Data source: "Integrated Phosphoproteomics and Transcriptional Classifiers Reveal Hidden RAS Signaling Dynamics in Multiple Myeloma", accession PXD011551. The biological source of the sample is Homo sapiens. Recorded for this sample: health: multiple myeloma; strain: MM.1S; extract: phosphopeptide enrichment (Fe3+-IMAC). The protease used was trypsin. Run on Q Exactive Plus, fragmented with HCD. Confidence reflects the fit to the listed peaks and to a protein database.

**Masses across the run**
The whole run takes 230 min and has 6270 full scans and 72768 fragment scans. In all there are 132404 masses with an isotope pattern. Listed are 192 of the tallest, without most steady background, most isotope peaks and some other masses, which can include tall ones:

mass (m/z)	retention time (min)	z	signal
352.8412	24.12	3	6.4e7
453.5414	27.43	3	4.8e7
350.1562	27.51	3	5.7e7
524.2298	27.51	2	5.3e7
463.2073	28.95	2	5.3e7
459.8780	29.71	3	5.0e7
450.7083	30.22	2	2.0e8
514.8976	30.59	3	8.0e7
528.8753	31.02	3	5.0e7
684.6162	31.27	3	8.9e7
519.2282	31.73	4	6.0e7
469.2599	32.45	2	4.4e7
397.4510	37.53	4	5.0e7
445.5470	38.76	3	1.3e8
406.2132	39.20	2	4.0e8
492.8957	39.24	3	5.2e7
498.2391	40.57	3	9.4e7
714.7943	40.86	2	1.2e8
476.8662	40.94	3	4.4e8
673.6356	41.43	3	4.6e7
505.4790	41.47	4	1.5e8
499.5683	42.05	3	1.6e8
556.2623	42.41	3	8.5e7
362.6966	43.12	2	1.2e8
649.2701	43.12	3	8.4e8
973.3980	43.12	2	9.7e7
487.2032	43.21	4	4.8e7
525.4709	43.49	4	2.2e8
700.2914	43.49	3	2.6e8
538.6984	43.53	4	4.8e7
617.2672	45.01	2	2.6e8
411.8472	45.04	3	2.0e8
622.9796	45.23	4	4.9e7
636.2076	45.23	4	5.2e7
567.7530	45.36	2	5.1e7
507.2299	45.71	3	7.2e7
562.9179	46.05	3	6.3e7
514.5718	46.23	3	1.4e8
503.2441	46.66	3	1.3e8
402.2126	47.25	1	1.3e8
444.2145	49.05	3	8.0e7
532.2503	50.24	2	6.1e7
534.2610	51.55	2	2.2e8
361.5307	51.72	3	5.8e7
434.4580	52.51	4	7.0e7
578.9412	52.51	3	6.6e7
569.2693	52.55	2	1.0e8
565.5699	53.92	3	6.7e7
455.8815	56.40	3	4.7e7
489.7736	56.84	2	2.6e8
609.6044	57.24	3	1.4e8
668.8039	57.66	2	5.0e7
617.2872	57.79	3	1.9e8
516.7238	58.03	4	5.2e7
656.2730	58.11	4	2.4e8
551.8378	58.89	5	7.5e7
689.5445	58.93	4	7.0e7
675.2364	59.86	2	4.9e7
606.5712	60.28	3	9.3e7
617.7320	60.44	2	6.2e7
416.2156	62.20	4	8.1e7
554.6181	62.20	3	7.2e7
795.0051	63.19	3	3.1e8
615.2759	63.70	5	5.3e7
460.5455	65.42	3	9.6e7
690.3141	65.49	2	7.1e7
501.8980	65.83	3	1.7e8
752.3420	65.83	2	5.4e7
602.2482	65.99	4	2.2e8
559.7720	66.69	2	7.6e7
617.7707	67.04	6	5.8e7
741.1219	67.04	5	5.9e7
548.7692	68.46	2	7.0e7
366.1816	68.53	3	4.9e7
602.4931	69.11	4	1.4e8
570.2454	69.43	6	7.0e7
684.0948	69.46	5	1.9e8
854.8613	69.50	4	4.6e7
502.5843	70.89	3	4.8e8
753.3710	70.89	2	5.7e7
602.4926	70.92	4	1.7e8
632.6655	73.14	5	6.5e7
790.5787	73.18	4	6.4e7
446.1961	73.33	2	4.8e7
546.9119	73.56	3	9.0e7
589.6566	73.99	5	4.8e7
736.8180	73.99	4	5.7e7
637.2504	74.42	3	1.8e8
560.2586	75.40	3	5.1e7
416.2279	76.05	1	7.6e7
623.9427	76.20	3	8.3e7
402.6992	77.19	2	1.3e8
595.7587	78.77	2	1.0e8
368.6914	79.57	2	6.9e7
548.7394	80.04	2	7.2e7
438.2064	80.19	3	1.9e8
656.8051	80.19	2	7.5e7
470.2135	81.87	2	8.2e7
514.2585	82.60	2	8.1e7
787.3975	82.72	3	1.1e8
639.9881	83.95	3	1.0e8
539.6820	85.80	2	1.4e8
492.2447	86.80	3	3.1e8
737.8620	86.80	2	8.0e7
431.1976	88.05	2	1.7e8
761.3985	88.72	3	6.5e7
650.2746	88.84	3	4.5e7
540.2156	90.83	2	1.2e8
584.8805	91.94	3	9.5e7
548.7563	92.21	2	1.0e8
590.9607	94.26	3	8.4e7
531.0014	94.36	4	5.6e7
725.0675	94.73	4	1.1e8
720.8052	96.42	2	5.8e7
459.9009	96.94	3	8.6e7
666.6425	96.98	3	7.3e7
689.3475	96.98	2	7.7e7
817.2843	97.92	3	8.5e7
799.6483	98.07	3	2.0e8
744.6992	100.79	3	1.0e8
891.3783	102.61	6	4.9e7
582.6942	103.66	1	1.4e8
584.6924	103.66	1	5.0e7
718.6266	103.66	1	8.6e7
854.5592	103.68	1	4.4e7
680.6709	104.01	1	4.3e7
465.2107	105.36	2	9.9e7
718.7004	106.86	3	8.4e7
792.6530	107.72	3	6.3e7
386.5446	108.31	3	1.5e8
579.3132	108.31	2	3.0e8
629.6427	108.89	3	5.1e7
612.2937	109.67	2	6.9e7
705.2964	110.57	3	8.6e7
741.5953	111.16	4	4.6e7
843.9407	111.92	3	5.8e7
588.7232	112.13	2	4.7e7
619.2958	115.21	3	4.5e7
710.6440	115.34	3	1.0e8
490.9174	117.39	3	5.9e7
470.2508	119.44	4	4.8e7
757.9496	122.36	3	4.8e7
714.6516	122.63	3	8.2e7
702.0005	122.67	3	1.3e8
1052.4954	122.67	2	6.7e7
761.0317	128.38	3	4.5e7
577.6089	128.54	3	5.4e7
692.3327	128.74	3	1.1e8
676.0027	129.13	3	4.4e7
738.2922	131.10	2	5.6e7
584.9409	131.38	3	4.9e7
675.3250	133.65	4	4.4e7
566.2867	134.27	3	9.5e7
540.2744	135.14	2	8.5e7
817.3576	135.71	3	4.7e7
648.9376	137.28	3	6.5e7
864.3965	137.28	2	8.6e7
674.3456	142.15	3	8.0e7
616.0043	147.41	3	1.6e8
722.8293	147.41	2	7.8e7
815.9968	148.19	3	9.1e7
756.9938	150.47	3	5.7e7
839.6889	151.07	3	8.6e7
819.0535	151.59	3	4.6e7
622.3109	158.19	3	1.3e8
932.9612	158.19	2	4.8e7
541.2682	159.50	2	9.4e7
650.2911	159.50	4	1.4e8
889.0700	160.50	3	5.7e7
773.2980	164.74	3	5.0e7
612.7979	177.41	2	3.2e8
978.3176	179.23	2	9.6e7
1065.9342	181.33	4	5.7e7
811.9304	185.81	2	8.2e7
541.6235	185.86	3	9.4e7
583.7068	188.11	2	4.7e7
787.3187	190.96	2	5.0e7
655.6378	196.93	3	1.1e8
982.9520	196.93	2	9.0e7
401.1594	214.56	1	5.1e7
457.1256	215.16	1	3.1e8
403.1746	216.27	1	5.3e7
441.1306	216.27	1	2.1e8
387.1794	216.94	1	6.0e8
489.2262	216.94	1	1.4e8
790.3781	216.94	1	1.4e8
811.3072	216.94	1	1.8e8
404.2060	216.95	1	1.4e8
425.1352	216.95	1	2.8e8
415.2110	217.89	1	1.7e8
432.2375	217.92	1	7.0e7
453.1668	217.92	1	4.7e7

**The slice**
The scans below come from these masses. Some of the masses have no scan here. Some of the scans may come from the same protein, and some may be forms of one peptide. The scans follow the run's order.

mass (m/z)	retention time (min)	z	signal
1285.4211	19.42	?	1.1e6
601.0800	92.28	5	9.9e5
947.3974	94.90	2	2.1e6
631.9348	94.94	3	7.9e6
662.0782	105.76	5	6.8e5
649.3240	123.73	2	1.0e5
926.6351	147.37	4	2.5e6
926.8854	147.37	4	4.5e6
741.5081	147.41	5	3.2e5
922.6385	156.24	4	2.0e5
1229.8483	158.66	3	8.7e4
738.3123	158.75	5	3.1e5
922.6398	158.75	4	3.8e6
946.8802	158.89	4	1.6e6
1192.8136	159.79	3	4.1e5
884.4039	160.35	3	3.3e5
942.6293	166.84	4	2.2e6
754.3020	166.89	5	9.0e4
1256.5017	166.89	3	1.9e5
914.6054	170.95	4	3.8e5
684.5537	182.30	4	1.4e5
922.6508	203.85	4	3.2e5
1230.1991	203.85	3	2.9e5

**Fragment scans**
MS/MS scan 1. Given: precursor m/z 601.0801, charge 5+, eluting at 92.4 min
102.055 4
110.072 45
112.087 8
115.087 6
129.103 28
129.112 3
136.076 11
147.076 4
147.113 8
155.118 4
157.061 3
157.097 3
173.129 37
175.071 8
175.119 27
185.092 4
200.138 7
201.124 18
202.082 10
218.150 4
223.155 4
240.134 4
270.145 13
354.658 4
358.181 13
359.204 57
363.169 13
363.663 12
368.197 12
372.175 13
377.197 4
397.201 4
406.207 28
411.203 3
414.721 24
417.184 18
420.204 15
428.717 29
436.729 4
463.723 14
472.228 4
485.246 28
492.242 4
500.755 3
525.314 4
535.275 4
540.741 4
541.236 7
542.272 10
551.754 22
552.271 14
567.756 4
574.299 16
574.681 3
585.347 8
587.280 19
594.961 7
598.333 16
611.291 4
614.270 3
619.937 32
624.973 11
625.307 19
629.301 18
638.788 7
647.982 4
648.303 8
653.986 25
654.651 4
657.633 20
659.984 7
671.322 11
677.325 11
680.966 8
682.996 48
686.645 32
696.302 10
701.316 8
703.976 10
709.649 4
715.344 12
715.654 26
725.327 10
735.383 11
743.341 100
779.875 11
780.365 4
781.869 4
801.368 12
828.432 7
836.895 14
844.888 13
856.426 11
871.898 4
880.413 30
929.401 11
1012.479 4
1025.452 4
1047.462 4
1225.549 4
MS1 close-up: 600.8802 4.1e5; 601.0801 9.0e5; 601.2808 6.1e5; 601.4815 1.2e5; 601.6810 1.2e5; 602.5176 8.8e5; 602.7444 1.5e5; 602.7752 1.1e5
ID: GGSRPSSNLSSLSNASERDQHHLGS[Phospho]PSR as its M+1 isotope
Probability correct: 99%
Protein: Bromodomain-containing protein 9 (BRD9, Q9H8M2)
Peaks accounted for:
- immonium E, 102.055
- immonium H, 110.072
- immonium R-NH3, 112.087
- immonium R, 129.112
- internal SS-CO, 147.076
- internal SS-H2O, 157.061
- internal PS-CO, 157.097
- internal LS-CO, 173.129
- internal SS, 175.071
- y1, 175.119
- internal PS, 185.092
- internal LS, 201.124
- b3, 202.082
- b4, 358.181
- y3, 359.204
- b8-H2O++, 363.169
- b8-NH3++, 363.663
- y7-H3PO4++, 368.197
- b8++, 372.175
- y7++, 417.184
- b9-NH3++, 420.204
- b9++, 428.717
- y8-H3PO4++, 436.729
- b10-NH3++, 463.723
- b10++, 472.228
- y5-H3PO4, 485.246
- y9-H3PO4++, 500.755
- y9-H2O++, 540.741
- y9-NH3++, 541.236
- b6, 542.272
- y6-H3PO4, 598.333
- b7-H2O, 611.291
- y16+++, 619.937
- b7, 629.301
- y17+++, 657.633
- y18+++, 686.645
- y6, 696.302
- a8, 715.344
- y19+++, 715.654
- b8-H2O, 725.327
- y7-H3PO4, 735.383
- b8, 743.341
- y14-H3PO4++, 779.875
- a9, 828.432
- y15-H3PO4++, 836.895
- b9, 856.426
- y16-H3PO4++, 880.413
- y16++, 929.401
- b11-H2O, 1012.479

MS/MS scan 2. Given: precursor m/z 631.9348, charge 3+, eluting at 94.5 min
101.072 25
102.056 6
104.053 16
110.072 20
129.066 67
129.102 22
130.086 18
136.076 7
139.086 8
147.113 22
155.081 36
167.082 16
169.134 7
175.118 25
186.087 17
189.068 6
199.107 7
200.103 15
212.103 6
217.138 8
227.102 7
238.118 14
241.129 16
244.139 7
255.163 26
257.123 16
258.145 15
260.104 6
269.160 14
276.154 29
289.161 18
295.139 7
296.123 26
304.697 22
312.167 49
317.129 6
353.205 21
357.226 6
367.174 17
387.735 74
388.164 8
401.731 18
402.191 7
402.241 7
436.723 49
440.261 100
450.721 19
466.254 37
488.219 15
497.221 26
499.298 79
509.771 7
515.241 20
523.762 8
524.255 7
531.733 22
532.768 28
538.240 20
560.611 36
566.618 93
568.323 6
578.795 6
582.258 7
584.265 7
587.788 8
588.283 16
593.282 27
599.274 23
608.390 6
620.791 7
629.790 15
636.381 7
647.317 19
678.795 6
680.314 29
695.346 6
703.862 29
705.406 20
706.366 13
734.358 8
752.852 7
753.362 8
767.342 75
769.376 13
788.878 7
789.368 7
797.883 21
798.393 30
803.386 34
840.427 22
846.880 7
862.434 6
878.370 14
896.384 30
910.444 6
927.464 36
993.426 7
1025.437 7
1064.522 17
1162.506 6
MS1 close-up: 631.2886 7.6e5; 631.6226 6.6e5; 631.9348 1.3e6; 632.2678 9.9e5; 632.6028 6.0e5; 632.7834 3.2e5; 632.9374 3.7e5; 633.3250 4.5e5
ID: SRLT[Phospho]PVS[Phospho]PESSSTEEK
Probability correct: 98%
Protein: Sequestosome-1 (SQSTM1, Q13501)
Peaks accounted for:
- immonium E, 102.056
- y1-H2O, 129.102
- y1-NH3, 130.086
- y1, 147.113
- b2, 244.139
- y2-H2O, 258.145
- b5-H3PO4++, 269.160
- y2, 276.154
- b3, 357.226
- y3-NH3, 388.164
- b7-H3PO4++, 402.191
- b4-H3PO4, 440.261
- b8-H3PO4++, 450.721
- y9-H2O++, 488.219
- y9++, 497.221
- b9-H3PO4++, 515.241
- y10-H3PO4++, 531.733
- b4, 538.240
- y5, 593.282
- prec-H3PO4+++, 599.274
- y12-H3PO4++, 629.790
- b6-H3PO4, 636.381
- y12++, 678.795
- y6, 680.314
- a6, 706.366
- b6, 734.358
- y7, 767.342
- b7-H3PO4, 803.386
- y8-H2O, 878.370
- y8, 896.384
- y9, 993.426

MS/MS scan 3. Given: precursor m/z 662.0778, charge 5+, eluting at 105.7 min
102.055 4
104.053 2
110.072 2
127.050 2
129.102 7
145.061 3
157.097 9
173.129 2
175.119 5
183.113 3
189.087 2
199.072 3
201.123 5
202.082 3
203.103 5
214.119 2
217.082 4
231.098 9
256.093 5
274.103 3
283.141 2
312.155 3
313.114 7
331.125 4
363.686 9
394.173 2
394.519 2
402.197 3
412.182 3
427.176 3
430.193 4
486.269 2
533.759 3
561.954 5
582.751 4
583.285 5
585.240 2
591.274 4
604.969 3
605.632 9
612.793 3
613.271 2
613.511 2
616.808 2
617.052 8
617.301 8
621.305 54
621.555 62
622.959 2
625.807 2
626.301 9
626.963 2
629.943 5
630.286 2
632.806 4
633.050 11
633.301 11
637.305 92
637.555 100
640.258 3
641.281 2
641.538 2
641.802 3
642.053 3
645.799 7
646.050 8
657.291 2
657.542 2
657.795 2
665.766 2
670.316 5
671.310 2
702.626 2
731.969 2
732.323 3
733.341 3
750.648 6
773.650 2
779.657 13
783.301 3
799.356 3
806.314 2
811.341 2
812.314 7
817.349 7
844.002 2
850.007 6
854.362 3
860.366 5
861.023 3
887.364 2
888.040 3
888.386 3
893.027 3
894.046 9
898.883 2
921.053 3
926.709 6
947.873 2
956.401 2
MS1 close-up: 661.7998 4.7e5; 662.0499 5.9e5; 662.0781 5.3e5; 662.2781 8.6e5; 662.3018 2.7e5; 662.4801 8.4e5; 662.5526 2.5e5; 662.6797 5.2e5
ID: VGGSEVTELSGSGHDSSYYDDRS[Phospho]DHERER
Probability correct: 85%
Protein: Bromodomain-containing protein 9 (BRD9, Q9H8M2)
Peaks accounted for:
- immonium E, 102.055
- immonium H, 110.072
- a2, 129.102
- b2, 157.097
- y1, 175.119
- b3, 214.119
- b4-H2O, 283.141
- y5++, 363.686
- a5, 402.197
- b5-H2O, 412.182
- y9+++, 427.176
- b5, 430.193
- y8-H3PO4++, 533.759
- y8++, 582.751
- y9-H3PO4++, 591.274
- y9++, 640.258
- y19+++, 783.301
- y20+++, 812.314
- y21+++, 850.007
- y22+++, 893.027
- y14-H3PO4++, 898.883
- y23+++, 926.709
- y14++, 947.873
- y15-H3PO4++, 956.401

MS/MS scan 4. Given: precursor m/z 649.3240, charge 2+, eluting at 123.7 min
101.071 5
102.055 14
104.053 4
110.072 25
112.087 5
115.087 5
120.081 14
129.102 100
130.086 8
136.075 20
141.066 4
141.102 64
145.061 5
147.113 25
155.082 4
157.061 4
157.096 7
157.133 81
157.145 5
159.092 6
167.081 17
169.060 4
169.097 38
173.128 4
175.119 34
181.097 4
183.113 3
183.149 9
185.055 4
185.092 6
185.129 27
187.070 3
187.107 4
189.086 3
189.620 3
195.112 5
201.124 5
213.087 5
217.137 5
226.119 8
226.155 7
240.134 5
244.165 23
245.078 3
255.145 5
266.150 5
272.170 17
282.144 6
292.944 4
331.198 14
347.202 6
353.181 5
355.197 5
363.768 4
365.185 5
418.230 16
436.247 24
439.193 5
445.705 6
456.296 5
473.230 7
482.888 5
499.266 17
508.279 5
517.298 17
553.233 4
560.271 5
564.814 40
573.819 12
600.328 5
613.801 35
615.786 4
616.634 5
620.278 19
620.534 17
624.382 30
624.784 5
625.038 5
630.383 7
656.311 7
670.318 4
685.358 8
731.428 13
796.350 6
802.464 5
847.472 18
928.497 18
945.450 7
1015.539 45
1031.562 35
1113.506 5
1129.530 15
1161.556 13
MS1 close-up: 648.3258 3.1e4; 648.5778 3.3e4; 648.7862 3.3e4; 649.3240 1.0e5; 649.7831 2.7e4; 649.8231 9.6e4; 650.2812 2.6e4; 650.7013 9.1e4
ID: ALSGS[Phospho]ATLVSSPK
Probability correct: 95%
Other candidates: ALS[Phospho]GSATLVSSPK [5%]
Positional isomers that this scan does not fully resolve.
Protein: Transmembrane and coiled-coil domains protein 2 (TMCC2, O75069)
Peaks accounted for (best match):
- y1-H2O, 129.102
- y1-NH3, 130.086
- y1, 147.113
- a2, 157.133
- b2, 185.129
- y2-H2O, 226.155
- y2, 244.165
- y3, 331.198
- y4, 418.230
- y9-H3PO4++, 436.247
- y11-H3PO4++, 508.279
- y5, 517.298
- y12-H3PO4++, 564.814
- prec-H3PO4++, 600.328
- y12++, 613.801
- y6, 630.383
- y7, 731.428
- y8, 802.464
- y10-H3PO4, 928.497
- y11-H3PO4, 1015.539
- y11, 1113.506

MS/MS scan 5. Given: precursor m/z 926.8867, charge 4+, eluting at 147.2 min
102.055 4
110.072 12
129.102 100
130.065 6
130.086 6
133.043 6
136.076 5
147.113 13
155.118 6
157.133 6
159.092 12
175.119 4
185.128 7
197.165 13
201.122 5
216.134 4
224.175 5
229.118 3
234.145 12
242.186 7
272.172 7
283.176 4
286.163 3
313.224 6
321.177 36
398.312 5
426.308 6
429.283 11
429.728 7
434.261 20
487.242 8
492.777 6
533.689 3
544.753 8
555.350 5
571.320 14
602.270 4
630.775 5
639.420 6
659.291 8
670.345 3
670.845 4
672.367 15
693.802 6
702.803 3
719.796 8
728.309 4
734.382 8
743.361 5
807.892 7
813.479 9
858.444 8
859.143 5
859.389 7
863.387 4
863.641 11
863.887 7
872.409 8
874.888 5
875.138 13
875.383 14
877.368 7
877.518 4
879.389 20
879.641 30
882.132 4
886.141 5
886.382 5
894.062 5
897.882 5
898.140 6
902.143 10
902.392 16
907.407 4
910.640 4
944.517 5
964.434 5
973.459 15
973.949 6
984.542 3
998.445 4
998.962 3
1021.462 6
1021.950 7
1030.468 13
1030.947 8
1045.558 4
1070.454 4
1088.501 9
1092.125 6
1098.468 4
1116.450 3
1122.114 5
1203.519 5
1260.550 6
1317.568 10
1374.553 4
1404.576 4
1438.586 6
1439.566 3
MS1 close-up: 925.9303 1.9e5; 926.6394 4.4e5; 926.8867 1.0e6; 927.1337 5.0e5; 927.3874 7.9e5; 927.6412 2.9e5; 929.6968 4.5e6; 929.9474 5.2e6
ID: KIALESEGRPEEQM[Oxidation]ES[Phospho]DNC[Carbamidomethyl]SGGDDDWTHLSSK as its M+1 isotope
Probability correct: 90%
Other candidates: KIALESEGRPEEQM[Oxidation]ESDNC[Carbamidomethyl]S[Phospho]GGDDDWTHLSSK as its M+1 isotope [5%]
Positional isomers that this scan does not fully resolve.
Protein: Sequestosome-1 (SQSTM1, Q13501)
Peaks accounted for (best match):
- immonium E, 102.055
- immonium H, 110.072
- y1-H2O, 129.102
- y1-NH3, 130.086
- immonium C(cam), 133.043
- y1, 147.113
- internal IA-CO, 157.133
- immonium W, 159.092
- internal IA, 185.128
- internal LS, 201.122
- y2-H2O, 216.134
- b2-H2O, 224.175
- y2, 234.145
- b2, 242.186
- y5++, 286.163
- b3, 313.224
- y3, 321.177
- a4, 398.312
- b4, 426.308
- y7++, 429.728
- y4, 434.261
- y8++, 487.242
- b9++, 492.777
- y9++, 544.753
- b5, 555.350
- y5, 571.320
- y10++, 602.270
- y11++, 630.775
- y12++, 659.291
- b12++, 670.345
- b12++ M+1, 670.845
- y6, 672.367
- y13-H2O++, 693.802
- y13++, 702.803
- b13++, 734.382
- b14++, 807.892
- y7, 858.444
- b15++, 872.409
- prec-H3PO4++++, 902.143
- prec-H3PO4++++ M+1, 902.392
- prec-CH4SO++++, 910.640
- b17-H3PO4++, 964.434
- b9, 984.542
- b18-H3PO4++, 1021.462
- b18++, 1070.454
- y9, 1088.501
- y10, 1203.519
- y11, 1260.550
- y12, 1317.568
- b25-H3PO4++, 1374.553

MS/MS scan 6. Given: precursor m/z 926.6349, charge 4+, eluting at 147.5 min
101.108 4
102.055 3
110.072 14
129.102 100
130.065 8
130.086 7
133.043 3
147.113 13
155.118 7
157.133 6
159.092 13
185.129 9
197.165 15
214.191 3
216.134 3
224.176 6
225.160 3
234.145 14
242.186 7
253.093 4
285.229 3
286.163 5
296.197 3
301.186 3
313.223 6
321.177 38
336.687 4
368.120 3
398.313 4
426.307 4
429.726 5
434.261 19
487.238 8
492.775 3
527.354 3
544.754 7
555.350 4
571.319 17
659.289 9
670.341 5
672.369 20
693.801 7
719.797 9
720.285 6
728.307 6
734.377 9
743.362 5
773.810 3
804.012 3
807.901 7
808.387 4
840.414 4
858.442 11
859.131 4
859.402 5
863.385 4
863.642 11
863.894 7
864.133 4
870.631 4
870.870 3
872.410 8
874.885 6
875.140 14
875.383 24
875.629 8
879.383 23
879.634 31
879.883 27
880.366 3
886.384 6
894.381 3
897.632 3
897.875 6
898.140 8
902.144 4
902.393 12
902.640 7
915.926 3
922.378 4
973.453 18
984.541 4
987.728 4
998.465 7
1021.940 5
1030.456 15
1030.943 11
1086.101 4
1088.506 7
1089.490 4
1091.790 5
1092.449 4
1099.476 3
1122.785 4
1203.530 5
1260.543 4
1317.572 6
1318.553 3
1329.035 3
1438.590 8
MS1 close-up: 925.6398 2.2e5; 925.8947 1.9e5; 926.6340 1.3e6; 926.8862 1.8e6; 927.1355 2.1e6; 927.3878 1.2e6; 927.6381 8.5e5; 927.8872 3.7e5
ID: KIALESEGRPEEQM[Oxidation]ESDNC[Carbamidomethyl]S[Phospho]GGDDDWTHLSSK
Probability correct: 99%
Protein: Sequestosome-1 (SQSTM1, Q13501)
Peaks accounted for:
- a1, 101.108
- immonium E, 102.055
- immonium H, 110.072
- y1-H2O, 129.102
- y1-NH3, 130.086
- immonium C(cam), 133.043
- y1, 147.113
- internal IA-CO, 157.133
- immonium W, 159.092
- internal IA, 185.129
- a2, 214.191
- y2-H2O, 216.134
- b2-H2O, 224.176
- b2-NH3, 225.160
- y2, 234.145
- b2, 242.186
- a3, 285.229
- y5++, 286.163
- b3-NH3, 296.197
- b3, 313.223
- y3, 321.177
- y6++, 336.687
- a4, 398.313
- b4, 426.307
- y7++, 429.726
- y4, 434.261
- y8++, 487.238
- b9++, 492.775
- a5, 527.354
- y9++, 544.754
- b5, 555.350
- y5, 571.319
- y12++, 659.289
- b12++, 670.341
- y6, 672.369
- y13-H3PO4++, 693.801
- b13++, 734.377
- y14-H3PO4++, 773.810
- b14++, 807.901
- y7, 858.442
- b15-NH3++, 863.894
- b15++, 872.410
- prec-H3PO4++++, 902.144
- prec-H3PO4++++ M+1, 902.393
- prec-H3PO4++++ M+2, 902.640
- b16++, 915.926
- prec-NH3++++, 922.378
- b17++, 973.453
- b9, 984.541
- b18-NH3++, 1021.940
- b18++, 1030.456
- y9, 1088.506
- y10, 1203.530
- y11, 1260.543
- y12, 1317.572

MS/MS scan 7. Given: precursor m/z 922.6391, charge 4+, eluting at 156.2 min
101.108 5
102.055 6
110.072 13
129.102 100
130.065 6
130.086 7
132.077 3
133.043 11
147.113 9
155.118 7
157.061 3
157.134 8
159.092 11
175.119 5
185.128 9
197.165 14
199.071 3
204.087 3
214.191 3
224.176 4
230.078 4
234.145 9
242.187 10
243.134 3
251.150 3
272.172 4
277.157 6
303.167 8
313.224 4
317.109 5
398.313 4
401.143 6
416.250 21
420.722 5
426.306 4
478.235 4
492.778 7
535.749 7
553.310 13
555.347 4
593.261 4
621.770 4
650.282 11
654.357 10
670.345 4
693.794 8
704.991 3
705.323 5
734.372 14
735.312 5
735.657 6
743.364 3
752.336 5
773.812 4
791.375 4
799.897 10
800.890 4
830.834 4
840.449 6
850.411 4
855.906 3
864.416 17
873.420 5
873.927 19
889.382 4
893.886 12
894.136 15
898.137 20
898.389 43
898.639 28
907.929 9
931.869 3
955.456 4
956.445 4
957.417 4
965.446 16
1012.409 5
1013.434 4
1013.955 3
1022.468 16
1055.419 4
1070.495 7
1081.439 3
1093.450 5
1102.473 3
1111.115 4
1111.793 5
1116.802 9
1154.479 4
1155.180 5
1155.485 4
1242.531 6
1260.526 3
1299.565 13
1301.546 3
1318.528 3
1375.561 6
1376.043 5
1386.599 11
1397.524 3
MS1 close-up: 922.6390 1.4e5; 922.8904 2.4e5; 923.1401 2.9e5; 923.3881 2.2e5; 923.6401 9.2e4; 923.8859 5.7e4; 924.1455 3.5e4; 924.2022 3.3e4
Compared with scan 6, the neutral mass is about 15.98 Da lighter. Recurring here: that scan's b3, b4, b5, b9++, b12++, b13++, y1 and y2. Moved by the same mass, divided by the ion's charge: that scan's b14++ to 799.897, b15++ to 864.416, b16++ to 907.929, b17++ to 965.446, b18++ to 1022.468.
ID: KIALESEGRPEEQMESDNC[Carbamidomethyl]SGGDDDWTHLS[Phospho]SK
Probability correct: 95%
Other candidates: KIALESEGRPEEQMESDNC[Carbamidomethyl]SGGDDDWTHLSS[Phospho]K [5%]
Positional isomers that this scan does not fully resolve.
Protein: Sequestosome-1 (SQSTM1, Q13501)
Peaks accounted for (best match):
- a1, 101.108
- immonium E, 102.055
- immonium H, 110.072
- y1-H2O, 129.102
- y1-NH3, 130.086
- immonium C(cam), 133.043
- y1, 147.113
- internal IA-CO, 157.134
- immonium W, 159.092
- internal IA, 185.128
- a2, 214.191
- b2-H2O, 224.176
- internal DN, 230.078
- y2, 234.145
- b2, 242.187
- internal LE, 243.134
- internal HL, 251.150
- y5-H3PO4++, 277.157
- y3-H3PO4, 303.167
- b3, 313.224
- internal SDN, 317.109
- a4, 398.313
- y3, 401.143
- y4-H3PO4, 416.250
- y7-H3PO4++, 420.722
- b4, 426.306
- y8-H3PO4++, 478.235
- b9++, 492.778
- y9-H3PO4++, 535.749
- y5-H3PO4, 553.310
- b5, 555.347
- y10-H3PO4++, 593.261
- y11-H3PO4++, 621.770
- y12-H3PO4++, 650.282
- y6-H3PO4, 654.357
- b12++, 670.345
- y13-H3PO4++, 693.794
- b13++, 734.372
- y6, 752.336
- y14-H3PO4++, 773.812
- b14-NH3++, 791.375
- b14++, 799.897
- y15-H3PO4++, 830.834
- b15-NH3++, 855.906
- b15++, 864.416
- prec-H3PO4++++, 898.137
- prec-H3PO4++++ M+1, 898.389
- prec-H3PO4++++ M+2, 898.639
- b16++, 907.929
- y17-H3PO4++, 931.869
- y8-H3PO4, 955.456
- b17-H2O++, 956.445
- b17++, 965.446
- b18-NH3++, 1013.955
- b18++, 1022.468
- y9-H3PO4, 1070.495
- b19++, 1102.473
- y11-H3PO4, 1242.531
- b23++, 1260.526
- y12-H3PO4, 1299.565
- b25++, 1375.561
- y13-H3PO4, 1386.599
- y12, 1397.524

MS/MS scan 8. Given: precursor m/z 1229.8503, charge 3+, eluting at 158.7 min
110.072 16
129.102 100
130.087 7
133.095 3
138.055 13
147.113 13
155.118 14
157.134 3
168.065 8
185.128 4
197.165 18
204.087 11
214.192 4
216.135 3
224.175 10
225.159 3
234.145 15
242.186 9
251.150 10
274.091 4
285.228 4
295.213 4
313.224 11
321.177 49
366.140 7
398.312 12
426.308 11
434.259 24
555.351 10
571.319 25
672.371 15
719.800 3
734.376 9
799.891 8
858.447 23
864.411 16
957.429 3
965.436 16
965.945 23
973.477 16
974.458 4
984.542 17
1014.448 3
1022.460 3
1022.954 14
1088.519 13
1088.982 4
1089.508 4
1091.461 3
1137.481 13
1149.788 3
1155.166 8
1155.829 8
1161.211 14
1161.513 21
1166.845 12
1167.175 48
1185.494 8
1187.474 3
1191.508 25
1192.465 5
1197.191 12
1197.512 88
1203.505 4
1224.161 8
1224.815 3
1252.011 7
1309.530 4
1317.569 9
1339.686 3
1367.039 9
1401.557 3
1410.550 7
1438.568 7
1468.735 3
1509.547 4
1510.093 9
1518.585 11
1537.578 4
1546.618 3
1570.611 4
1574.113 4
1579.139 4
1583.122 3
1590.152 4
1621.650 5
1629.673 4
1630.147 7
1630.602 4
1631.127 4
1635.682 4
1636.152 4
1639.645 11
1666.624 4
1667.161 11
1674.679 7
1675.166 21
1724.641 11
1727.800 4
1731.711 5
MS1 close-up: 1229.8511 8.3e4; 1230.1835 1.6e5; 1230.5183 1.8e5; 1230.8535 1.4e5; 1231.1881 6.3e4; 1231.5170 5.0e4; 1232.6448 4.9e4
The same neutral mass as scan 7, in a different charge state, but 3 min later. A modification may sit on another residue here, which would move the fragments between the two sites. Shared peaks include that scan's b5, b13++, b14++, b15++, b17++, b18++, y1 and y2.
ID: KIALESEGRPEEQMESDNC[Carbamidomethyl]S[Phospho]GGDDDWTHLSSK
Probability correct: 98%
Protein: Sequestosome-1 (SQSTM1, Q13501)
Peaks accounted for:
- immonium H, 110.072
- y1-H2O, 129.102
- y1-NH3, 130.087
- y1, 147.113
- a2, 214.192
- y2-H2O, 216.135
- b2-H2O, 224.175
- b2-NH3, 225.159
- y2, 234.145
- b2, 242.186
- a3, 285.228
- b3-H2O, 295.213
- b3, 313.224
- y3, 321.177
- a4, 398.312
- b4, 426.308
- y4, 434.259
- b5, 555.351
- y5, 571.319
- y6, 672.371
- b13++, 734.376
- b14++, 799.891
- y7, 858.447
- b15++, 864.411
- b17++, 965.436
- b17++ M+1, 965.945
- y8, 973.477
- b9, 984.542
- b18++, 1022.460
- y9, 1088.519
- prec-H3PO4+++, 1197.191
- prec-NH3+++, 1224.161
- y12, 1317.569
- b12, 1339.686
- b27-H3PO4++, 1510.093
- y14-H3PO4, 1546.618
- y30-H3PO4++, 1674.679
- b29-H2O++, 1675.166
- b15, 1727.800

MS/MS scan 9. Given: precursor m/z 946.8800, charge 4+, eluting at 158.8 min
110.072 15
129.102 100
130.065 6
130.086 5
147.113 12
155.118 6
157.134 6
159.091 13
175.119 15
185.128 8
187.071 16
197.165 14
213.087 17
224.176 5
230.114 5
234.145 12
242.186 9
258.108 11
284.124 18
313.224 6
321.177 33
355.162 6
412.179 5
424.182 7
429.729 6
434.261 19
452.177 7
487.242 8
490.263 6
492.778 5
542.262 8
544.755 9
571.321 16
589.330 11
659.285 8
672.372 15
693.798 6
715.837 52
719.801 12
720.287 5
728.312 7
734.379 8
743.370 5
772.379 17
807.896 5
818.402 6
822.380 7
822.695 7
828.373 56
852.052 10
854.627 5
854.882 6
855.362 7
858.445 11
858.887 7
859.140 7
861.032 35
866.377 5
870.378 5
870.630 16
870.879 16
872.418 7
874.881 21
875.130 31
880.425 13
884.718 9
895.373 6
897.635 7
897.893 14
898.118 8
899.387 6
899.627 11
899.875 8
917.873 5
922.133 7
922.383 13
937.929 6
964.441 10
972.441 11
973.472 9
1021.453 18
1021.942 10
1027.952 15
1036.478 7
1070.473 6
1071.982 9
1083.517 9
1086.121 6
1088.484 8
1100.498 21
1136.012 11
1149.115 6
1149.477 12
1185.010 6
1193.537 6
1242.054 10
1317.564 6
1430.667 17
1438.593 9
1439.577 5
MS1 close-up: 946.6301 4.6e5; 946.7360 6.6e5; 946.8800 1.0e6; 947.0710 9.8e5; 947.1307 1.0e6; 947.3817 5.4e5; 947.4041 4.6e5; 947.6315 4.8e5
ID: KIALESEGRPEEQM[Oxidation]ES[Phospho]DNC[Carbamidomethyl]S[Phospho]GGDDDWTHLSSK as its M+1 isotope
Probability correct: 95%
Protein: Sequestosome-1 (SQSTM1, Q13501)
Peaks accounted for:
- immonium H, 110.072
- y1-H2O, 129.102
- y1-NH3, 130.086
- y1, 147.113
- immonium W, 159.091
- b2-H2O, 224.176
- y2, 234.145
- b2, 242.186
- b3, 313.224
- y3, 321.177
- y7++, 429.729
- y4, 434.261
- y8++, 487.242
- b9++, 492.778
- y9++, 544.755
- y5, 571.321
- y12++, 659.285
- y6, 672.372
- y13-H3PO4++, 693.798
- b13++, 734.379
- b14++, 807.896
- y7, 858.445
- b15++, 872.418
- prec-H3PO4++++, 922.133
- prec-H3PO4++++ M+1, 922.383
- b17-H3PO4++, 964.441
- y8, 973.472
- b18-H3PO4++, 1021.453
- y12, 1317.564

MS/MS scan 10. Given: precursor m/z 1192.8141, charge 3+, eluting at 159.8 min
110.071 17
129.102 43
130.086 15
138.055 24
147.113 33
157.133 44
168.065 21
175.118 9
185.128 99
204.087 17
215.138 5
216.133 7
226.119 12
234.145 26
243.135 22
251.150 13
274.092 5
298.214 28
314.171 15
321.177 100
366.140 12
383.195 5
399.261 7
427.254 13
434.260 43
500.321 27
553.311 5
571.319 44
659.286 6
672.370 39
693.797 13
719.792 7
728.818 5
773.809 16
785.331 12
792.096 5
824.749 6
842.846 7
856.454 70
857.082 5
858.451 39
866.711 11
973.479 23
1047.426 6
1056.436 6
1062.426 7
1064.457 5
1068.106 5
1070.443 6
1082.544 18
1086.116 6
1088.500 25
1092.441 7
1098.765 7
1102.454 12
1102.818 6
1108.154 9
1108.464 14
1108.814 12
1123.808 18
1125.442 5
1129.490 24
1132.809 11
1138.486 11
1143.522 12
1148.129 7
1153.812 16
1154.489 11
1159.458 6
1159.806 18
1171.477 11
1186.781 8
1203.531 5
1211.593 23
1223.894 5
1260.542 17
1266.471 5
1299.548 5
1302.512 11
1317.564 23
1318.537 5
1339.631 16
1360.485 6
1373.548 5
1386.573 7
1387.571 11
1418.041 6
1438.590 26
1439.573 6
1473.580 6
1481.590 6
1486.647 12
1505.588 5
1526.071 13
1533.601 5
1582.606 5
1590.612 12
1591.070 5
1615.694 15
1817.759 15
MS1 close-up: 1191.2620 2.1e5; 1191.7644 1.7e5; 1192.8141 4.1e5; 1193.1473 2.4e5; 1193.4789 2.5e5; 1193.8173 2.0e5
ID: IALESEGRPEEQM[Oxidation]ESDNC[Carbamidomethyl]S[Phospho]GGDDDWTHLSSK as its M+1 isotope
Probability correct: 95%
Protein: Sequestosome-1 (SQSTM1, Q13501)
Peaks accounted for:
- immonium H, 110.071
- y1-H2O, 129.102
- y1-NH3, 130.086
- y1, 147.113
- a2, 157.133
- b2, 185.128
- internal LE-CO, 215.138
- y2-H2O, 216.133
- y2, 234.145
- internal LE, 243.135
- internal HL, 251.150
- b3, 298.214
- internal ALE, 314.171
- y3, 321.177
- a4, 399.261
- b4, 427.254
- y4, 434.260
- y5-H2O, 553.311
- y5, 571.319
- y12++, 659.286
- y6, 672.370
- y13-H3PO4++, 693.797
- y14-H3PO4++, 773.809
- b8, 856.454
- y7, 858.451
- y8, 973.479
- b10, 1082.544
- y9, 1088.500
- prec-H3PO4+++, 1159.806
- prec-NH3+++, 1186.781
- y10, 1203.531
- b11, 1211.593
- y11, 1260.542
- y12-H2O, 1299.548
- y12, 1317.564
- b12, 1339.631
- y23++, 1360.485
- y13-H3PO4, 1386.573
- y13-H3PO4 M+1, 1387.571
- y25-H3PO4++, 1418.041
- y28-H3PO4++, 1590.612
- b16, 1817.759

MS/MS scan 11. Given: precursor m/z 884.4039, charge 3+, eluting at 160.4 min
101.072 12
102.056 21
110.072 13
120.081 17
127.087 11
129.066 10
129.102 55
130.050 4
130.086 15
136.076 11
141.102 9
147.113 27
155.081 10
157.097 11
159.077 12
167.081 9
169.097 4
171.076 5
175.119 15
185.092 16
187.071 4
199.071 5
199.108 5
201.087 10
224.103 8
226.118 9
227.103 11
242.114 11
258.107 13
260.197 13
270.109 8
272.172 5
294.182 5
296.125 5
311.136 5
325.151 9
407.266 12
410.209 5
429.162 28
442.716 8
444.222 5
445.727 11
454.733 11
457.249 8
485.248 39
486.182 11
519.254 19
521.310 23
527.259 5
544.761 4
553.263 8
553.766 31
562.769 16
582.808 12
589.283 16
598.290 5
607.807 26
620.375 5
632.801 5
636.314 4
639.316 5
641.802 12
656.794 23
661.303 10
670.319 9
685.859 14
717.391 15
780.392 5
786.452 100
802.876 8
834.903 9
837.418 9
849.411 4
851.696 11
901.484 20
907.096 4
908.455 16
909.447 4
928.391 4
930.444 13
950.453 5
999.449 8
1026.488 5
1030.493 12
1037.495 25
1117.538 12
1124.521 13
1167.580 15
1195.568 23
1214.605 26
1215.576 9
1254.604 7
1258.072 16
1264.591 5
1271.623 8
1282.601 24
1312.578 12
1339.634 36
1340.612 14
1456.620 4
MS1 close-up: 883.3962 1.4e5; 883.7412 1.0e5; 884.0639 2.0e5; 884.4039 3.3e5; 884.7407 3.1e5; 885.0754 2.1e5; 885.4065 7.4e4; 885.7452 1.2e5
ID: AGEARPGPTAESASGPSEDPS[Phospho]VNFLK
Probability correct: 99%
Protein: Sequestosome-1 (SQSTM1, Q13501)
Peaks accounted for:
- a2, 101.072
- immonium E, 102.056
- immonium F, 120.081
- internal PG-CO, 127.087
- b2, 129.066
- y1-H2O, 129.102
- y1-NH3, 130.086
- y1, 147.113
- internal PG, 155.081
- internal PS-CO, 157.097
- internal SA, 159.077
- internal PS-H2O, 167.081
- internal PS, 185.092
- internal GE, 187.071
- internal PT, 199.108
- internal EA, 201.087
- internal SGP-H2O, 224.103
- internal SGP, 242.114
- b3, 258.107
- y2, 260.197
- b4-H2O, 311.136
- y3, 407.266
- b9-H2O++, 410.209
- internal PSED, 429.162
- y7++, 442.716
- b10-H2O++, 445.727
- b10++, 454.733
- a5, 457.249
- b5, 485.248
- b11++, 519.254
- y4, 521.310
- internal PGPTAE, 553.263
- b12-H2O++, 553.766
- b12++, 562.769
- b13-H2O++, 589.283
- b13++, 598.290
- y11-H3PO4++, 607.807
- y5, 620.375
- b14-H2O++, 632.801
- y12-H3PO4++, 636.314
- b7, 639.316
- b14++, 641.802
- y11++, 656.794
- b15-H2O++, 661.303
- b15++, 670.319
- y7-H3PO4, 786.452
- b9, 837.418
- y8-H3PO4, 901.484
- b10, 908.455
- y8, 999.449
- b11, 1037.495
- y10-H3PO4, 1117.538
- b12, 1124.521
- a13, 1167.580
- b13, 1195.568
- y11-H3PO4, 1214.605
- a14, 1254.604
- b14-H2O, 1264.591
- y12-H3PO4, 1271.623
- b14, 1282.601
- y11, 1312.578
- b15, 1339.634
- y13, 1456.620

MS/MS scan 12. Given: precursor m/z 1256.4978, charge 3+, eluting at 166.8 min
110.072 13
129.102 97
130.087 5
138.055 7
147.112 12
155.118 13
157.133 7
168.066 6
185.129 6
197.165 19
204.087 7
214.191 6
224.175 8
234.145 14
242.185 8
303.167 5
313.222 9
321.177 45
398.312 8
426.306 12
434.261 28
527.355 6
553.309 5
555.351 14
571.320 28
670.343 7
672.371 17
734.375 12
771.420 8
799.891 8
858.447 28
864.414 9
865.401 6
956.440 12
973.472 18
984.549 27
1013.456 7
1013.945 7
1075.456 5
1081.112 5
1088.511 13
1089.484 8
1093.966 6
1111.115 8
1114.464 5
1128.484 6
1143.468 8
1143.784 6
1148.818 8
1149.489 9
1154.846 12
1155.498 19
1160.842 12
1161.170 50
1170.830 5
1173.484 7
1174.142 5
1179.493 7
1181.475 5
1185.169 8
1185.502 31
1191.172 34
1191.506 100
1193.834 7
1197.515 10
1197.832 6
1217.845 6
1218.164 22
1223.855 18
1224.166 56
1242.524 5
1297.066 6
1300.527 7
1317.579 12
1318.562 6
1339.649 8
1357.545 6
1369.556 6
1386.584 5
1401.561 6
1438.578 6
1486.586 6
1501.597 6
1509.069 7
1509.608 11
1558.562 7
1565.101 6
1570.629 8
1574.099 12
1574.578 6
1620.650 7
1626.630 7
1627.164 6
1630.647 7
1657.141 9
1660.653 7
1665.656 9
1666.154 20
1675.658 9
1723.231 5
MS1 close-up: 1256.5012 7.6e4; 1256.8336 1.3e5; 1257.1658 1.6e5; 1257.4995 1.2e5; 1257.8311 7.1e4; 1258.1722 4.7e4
Against scan 8, this peptide measures about 79.94 Da heavier. Shared peaks include that scan's y3, y4, y5, y6, y7, y8, y9 and y12.
ID: KIALESEGRPEEQMES[Phospho]DNC[Carbamidomethyl]S[Phospho]GGDDDWTHLSSK
Probability correct: 99%
Protein: Sequestosome-1 (SQSTM1, Q13501)
Peaks accounted for:
- immonium H, 110.072
- y1-H2O, 129.102
- y1-NH3, 130.087
- y1, 147.112
- a2, 214.191
- b2-H2O, 224.175
- y2, 234.145
- b2, 242.185
- y3-H2O, 303.167
- b3, 313.222
- y3, 321.177
- a4, 398.312
- b4, 426.306
- y4, 434.261
- a5, 527.355
- y5-H2O, 553.309
- b5, 555.351
- y5, 571.320
- b12++, 670.343
- y6, 672.371
- b13++, 734.375
- b7, 771.420
- b14++, 799.891
- y7, 858.447
- b15++, 864.414
- y8-NH3, 956.440
- y8, 973.472
- b9, 984.549
- b18-H3PO4++, 1013.456
- y9, 1088.511
- y10-H2O, 1185.502
- prec-H3PO4+++, 1223.855
- y11-H2O, 1242.524
- y12-NH3, 1300.527
- y12, 1317.579
- y13-H3PO4, 1386.584
- y15-H3PO4, 1660.653

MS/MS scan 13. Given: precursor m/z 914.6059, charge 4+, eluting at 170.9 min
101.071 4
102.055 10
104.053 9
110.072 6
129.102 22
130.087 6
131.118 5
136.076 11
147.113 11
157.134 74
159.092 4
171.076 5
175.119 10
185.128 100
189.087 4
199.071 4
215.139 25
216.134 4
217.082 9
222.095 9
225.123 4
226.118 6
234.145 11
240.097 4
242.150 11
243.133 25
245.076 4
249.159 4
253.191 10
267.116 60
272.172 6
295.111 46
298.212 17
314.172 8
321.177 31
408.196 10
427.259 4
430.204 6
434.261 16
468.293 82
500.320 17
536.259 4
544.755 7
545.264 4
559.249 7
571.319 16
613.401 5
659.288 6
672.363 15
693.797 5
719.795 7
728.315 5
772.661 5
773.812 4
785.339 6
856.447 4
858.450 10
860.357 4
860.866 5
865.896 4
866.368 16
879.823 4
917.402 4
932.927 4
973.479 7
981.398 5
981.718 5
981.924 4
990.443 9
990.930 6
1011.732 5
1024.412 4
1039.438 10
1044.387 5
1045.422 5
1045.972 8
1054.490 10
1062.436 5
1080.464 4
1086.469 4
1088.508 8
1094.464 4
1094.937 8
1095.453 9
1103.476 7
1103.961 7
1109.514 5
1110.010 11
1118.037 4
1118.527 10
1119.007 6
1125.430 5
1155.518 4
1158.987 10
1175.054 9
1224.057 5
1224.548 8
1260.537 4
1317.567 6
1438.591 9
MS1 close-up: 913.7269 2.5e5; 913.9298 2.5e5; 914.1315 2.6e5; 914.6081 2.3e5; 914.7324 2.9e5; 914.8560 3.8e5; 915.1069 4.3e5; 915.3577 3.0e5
Compared with scan 6, this peptide measures about 48.12 Da lighter. The peaks in common include that scan's y5, y6, y7, y9, y9++, y11, y12 and y12++.
ID: IALESEGRPEEQM[Oxidation]ES[Phospho]DNC[Carbamidomethyl]S[Phospho]GGDDDWTHLSSK
Probability correct: 60%
Other candidates: IALES[Phospho]EGRPEEQM[Oxidation]ESDNC[Carbamidomethyl]S[Phospho]GGDDDWTHLSSK [35%]
Positional isomers that this scan does not fully resolve.
Protein: Sequestosome-1 (SQSTM1, Q13501)
Peaks accounted for (best match):
- immonium Q, 101.071
- immonium E, 102.055
- immonium M, 104.053
- immonium H, 110.072
- y1-H2O, 129.102
- y1-NH3, 130.087
- y1, 147.113
- a2, 157.134
- immonium W, 159.092
- b2, 185.128
- y2-H2O, 216.134
- y2, 234.145
- b3, 298.212
- internal ALE, 314.172
- y3, 321.177
- b4, 427.259
- internal SEGR, 430.204
- y4, 434.261
- y9++, 544.755
- y5, 571.319
- y12++, 659.288
- y6, 672.363
- y13-H3PO4++, 693.797
- y14-H3PO4++, 773.812
- b8, 856.447
- y7, 858.450
- y15++, 879.823
- y8, 973.479
- y9, 1088.508
- y11, 1260.537
- y12, 1317.567

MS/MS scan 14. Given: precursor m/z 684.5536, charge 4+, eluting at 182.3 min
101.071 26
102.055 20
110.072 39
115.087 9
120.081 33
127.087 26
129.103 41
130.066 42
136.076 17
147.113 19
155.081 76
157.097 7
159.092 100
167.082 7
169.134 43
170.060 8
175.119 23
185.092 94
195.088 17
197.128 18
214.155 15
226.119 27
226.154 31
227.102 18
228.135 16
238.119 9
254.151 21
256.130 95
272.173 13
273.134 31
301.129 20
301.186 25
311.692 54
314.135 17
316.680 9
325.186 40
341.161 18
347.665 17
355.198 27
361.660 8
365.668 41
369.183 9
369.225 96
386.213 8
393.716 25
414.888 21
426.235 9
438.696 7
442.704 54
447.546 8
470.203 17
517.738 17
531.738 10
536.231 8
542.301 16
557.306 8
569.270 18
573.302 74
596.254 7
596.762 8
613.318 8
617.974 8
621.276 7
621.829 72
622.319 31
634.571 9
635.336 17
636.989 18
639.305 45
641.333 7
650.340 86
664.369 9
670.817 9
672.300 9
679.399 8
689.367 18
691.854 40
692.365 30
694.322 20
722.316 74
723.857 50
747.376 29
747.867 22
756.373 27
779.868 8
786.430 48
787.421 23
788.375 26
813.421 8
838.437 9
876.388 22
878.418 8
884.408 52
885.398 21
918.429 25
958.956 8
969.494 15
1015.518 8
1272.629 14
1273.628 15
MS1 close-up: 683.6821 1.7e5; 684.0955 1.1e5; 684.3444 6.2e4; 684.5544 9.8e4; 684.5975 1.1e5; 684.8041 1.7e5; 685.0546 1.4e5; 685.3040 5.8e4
ID: HGHFGWPGWEM[Oxidation]GPPGNWS[Phospho]PRPPR
Probability correct: 99%
Protein: Sequestosome-1 (SQSTM1, Q13501)
Peaks accounted for:
- immonium E, 102.055
- immonium H, 110.072
- immonium F, 120.081
- immonium W, 159.092
- y1, 175.119
- b2, 195.088
- y2, 272.173
- y5++, 311.692
- b3-H2O, 314.135
- internal GWP, 341.161
- b6++, 361.660
- y3, 369.225
- b8++, 438.696
- y11+++, 447.546
- internal PGWE, 470.203
- b9++, 531.738
- b5, 536.231
- y10-H3PO4++, 573.302
- b10++, 596.254
- y11-H3PO4++, 621.829
- y12-H3PO4++, 650.340
- y11++, 670.817
- a6, 694.322
- b6, 722.316
- y13-H3PO4++, 723.857
- y14-H3PO4++, 788.375
- b8, 876.388

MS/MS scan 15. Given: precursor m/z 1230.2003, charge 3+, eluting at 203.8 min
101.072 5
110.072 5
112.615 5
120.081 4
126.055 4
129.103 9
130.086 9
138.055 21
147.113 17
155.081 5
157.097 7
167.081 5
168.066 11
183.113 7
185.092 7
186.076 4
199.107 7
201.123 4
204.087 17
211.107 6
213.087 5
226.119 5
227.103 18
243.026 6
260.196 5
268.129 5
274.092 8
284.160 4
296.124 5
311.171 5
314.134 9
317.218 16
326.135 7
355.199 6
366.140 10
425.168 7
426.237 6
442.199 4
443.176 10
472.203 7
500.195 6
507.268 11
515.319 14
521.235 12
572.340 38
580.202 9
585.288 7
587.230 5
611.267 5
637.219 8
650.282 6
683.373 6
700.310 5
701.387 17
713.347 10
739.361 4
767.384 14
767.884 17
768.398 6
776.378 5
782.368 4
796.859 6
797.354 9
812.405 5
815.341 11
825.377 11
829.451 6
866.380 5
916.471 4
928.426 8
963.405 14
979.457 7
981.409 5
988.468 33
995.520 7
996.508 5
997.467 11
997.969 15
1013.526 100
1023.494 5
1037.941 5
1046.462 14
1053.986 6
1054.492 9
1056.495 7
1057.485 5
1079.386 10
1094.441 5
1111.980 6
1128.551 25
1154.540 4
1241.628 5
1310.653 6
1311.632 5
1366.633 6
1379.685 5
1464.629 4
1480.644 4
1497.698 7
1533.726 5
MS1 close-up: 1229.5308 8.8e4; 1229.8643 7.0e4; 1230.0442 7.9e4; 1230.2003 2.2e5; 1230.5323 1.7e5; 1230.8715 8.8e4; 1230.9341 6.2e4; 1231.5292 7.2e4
ID: EVDPSTGELQS[Phospho]LQMPESEGPSS[Phospho]LDPSQEGPTGLK as its M+2 isotope
Probability correct: 75%
Other candidates: EVDPSTGELQS[Phospho]LQMPESEGPS[Phospho]SLDPSQEGPTGLK as its M+2 isotope [20%]
Positional isomers that this scan does not fully resolve.
Protein: Sequestosome-1 (SQSTM1, Q13501)
Peaks accounted for (best match):
- immonium Q, 101.072
- y1-H2O, 129.103
- y1-NH3, 130.086
- y1, 147.113
- internal GP, 155.081
- internal PS-CO, 157.097
- internal PS-H2O, 167.081
- internal PS, 185.092
- internal PT, 199.107
- a2, 201.123
- b2-H2O, 211.107
- internal DP, 213.087
- internal PE, 227.103
- y2, 260.196
- internal PES-H2O, 296.124
- internal PES, 314.134
- y3, 317.218
- b3-H2O, 326.135
- internal PESE, 443.176
- internal PSTGE, 472.203
- internal PESEG, 500.195
- y10++, 507.268
- y5, 515.319
- y6, 572.340
- internal PSS[Phospho]LD, 580.202
- internal PSTGEL, 585.288
- b6-H2O, 611.267
- y7-H2O, 683.373
- y7, 701.387
- y16-H3PO4++, 776.378
- y15++, 796.859
- y15++ M+1, 797.354
- y8-NH3, 812.405
- b8, 815.341
- y16++, 825.377
- y8, 829.451
- y9, 916.471
- b9, 928.426
- y10-H2O, 995.520
- y10-NH3, 996.508
- y20-H3PO4++, 997.467
- y20-H3PO4++ M+1, 997.969
- y10, 1013.526
- y20-NH3++, 1037.941
- y20++, 1046.462
- b10, 1056.495
- y21++, 1111.980
- y11, 1128.551
- y12, 1241.628
- y13-H3PO4, 1310.653
- b13-H3PO4, 1366.633
- b13, 1464.629
- b14-H3PO4, 1497.698

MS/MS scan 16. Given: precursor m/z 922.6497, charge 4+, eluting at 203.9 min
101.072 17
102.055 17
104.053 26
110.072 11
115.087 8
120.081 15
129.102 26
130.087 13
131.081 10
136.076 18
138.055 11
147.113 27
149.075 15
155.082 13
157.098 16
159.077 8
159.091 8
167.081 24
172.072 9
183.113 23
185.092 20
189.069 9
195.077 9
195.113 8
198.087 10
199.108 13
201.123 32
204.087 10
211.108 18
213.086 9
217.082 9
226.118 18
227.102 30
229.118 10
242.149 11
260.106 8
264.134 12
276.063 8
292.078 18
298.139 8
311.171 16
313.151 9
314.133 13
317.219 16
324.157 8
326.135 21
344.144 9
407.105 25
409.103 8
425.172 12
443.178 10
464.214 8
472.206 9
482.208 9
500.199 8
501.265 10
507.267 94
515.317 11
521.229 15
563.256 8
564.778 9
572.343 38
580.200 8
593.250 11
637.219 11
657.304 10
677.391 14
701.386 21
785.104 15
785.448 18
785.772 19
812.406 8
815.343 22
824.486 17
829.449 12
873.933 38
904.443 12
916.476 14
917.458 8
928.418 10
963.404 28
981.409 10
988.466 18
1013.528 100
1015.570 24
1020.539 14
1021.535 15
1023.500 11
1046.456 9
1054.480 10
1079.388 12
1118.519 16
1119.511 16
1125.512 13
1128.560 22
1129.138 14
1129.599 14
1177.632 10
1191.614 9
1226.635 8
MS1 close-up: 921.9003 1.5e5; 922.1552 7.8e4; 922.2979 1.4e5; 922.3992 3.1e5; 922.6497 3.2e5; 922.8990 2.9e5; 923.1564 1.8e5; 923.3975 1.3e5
ID: EVDPSTGELQS[Phospho]LQMPES[Phospho]EGPSSLDPSQEGPTGLK as its M+1 isotope
Probability correct: 40%
Other candidates: EVDPSTGELQS[Phospho]LQMPESEGPS[Phospho]SLDPSQEGPTGLK as its M+1 isotope [25%]; EVDPSTGELQS[Phospho]LQMPESEGPSS[Phospho]LDPSQEGPTGLK as its M+1 isotope [20%]
Positional isomers that this scan does not fully resolve.
Protein: Sequestosome-1 (SQSTM1, Q13501)
Peaks accounted for (best match):
- immonium Q, 101.072
- a1, 102.055
- immonium M, 104.053
- y1-H2O, 129.102
- y1-NH3, 130.087
- y1, 147.113
- a2, 201.123
- b2-H2O, 211.108
- b2, 229.118
- internal PSQ, 313.151
- y3, 317.219
- b3-H2O, 326.135
- b3, 344.144
- internal PSTGE, 472.206
- y10++, 507.267
- y5, 515.317
- y11++, 564.778
- y6, 572.343
- y7, 701.386
- y8-NH3, 812.406
- b8, 815.343
- y8, 829.449
- y9, 916.476
- b9, 928.418
- y10, 1013.528
- y20++, 1046.456
- b11-H3PO4, 1125.512
- y11, 1128.560

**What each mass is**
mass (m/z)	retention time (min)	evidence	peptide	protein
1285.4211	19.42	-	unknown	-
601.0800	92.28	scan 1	GGSRPSSNLSSLSNASERDQHHLGS[Phospho]PSR as its M+1 isotope	BRD9
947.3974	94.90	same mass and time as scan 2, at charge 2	SRLT[Phospho]PVS[Phospho]PESSSTEEK	SQSTM1
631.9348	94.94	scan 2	SRLT[Phospho]PVS[Phospho]PESSSTEEK	SQSTM1
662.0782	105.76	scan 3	VGGSEVTELSGSGHDSSYYDDRS[Phospho]DHERER	BRD9
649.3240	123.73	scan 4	ALSGS[Phospho]ATLVSSPK (site uncertain)	TMCC2
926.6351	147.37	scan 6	KIALESEGRPEEQM[Oxidation]ESDNC[Carbamidomethyl]S[Phospho]GGDDDWTHLSSK	SQSTM1
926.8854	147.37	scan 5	KIALESEGRPEEQM[Oxidation]ES[Phospho]DNC[Carbamidomethyl]SGGDDDWTHLSSK as its M+1 isotope (site uncertain)	SQSTM1
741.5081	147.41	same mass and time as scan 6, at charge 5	KIALESEGRPEEQM[Oxidation]ESDNC[Carbamidomethyl]S[Phospho]GGDDDWTHLSSK	SQSTM1
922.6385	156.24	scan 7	KIALESEGRPEEQMESDNC[Carbamidomethyl]SGGDDDWTHLS[Phospho]SK (site uncertain)	SQSTM1
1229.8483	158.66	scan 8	KIALESEGRPEEQMESDNC[Carbamidomethyl]S[Phospho]GGDDDWTHLSSK	SQSTM1
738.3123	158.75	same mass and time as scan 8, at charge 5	KIALESEGRPEEQMESDNC[Carbamidomethyl]S[Phospho]GGDDDWTHLSSK	SQSTM1
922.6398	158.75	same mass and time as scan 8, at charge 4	KIALESEGRPEEQMESDNC[Carbamidomethyl]S[Phospho]GGDDDWTHLSSK	SQSTM1
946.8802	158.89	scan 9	KIALESEGRPEEQM[Oxidation]ES[Phospho]DNC[Carbamidomethyl]S[Phospho]GGDDDWTHLSSK as its M+1 isotope	SQSTM1
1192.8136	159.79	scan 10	IALESEGRPEEQM[Oxidation]ESDNC[Carbamidomethyl]S[Phospho]GGDDDWTHLSSK as its M+1 isotope	SQSTM1
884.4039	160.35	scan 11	AGEARPGPTAESASGPSEDPS[Phospho]VNFLK	SQSTM1
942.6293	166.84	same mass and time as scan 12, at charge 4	KIALESEGRPEEQMES[Phospho]DNC[Carbamidomethyl]S[Phospho]GGDDDWTHLSSK	SQSTM1
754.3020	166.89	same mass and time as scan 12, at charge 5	KIALESEGRPEEQMES[Phospho]DNC[Carbamidomethyl]S[Phospho]GGDDDWTHLSSK	SQSTM1
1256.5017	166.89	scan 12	KIALESEGRPEEQMES[Phospho]DNC[Carbamidomethyl]S[Phospho]GGDDDWTHLSSK	SQSTM1
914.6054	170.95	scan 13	IALESEGRPEEQM[Oxidation]ES[Phospho]DNC[Carbamidomethyl]S[Phospho]GGDDDWTHLSSK (site uncertain)	SQSTM1
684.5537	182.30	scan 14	HGHFGWPGWEM[Oxidation]GPPGNWS[Phospho]PRPPR	SQSTM1
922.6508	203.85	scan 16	EVDPSTGELQS[Phospho]LQMPES[Phospho]EGPSSLDPSQEGPTGLK as its M+1 isotope (site uncertain)	SQSTM1
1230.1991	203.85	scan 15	EVDPSTGELQS[Phospho]LQMPESEGPSS[Phospho]LDPSQEGPTGLK as its M+2 isotope (site uncertain)	SQSTM1

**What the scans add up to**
- Scans 1 and 3: 2 peptides of Bromodomain-containing protein 9 (BRD9, Q9H8M2). These scans cover residues 34-62 and 542-569 of its 597 residues.
- Scans 2, 5, 6, 7, 8, 9, 10, 11, 12, 13, 14, 15 and 16: 6 peptides of Sequestosome-1 (SQSTM1, Q13501). These scans cover residues 190-238, 266-281 and 313-378 of its 440 residues.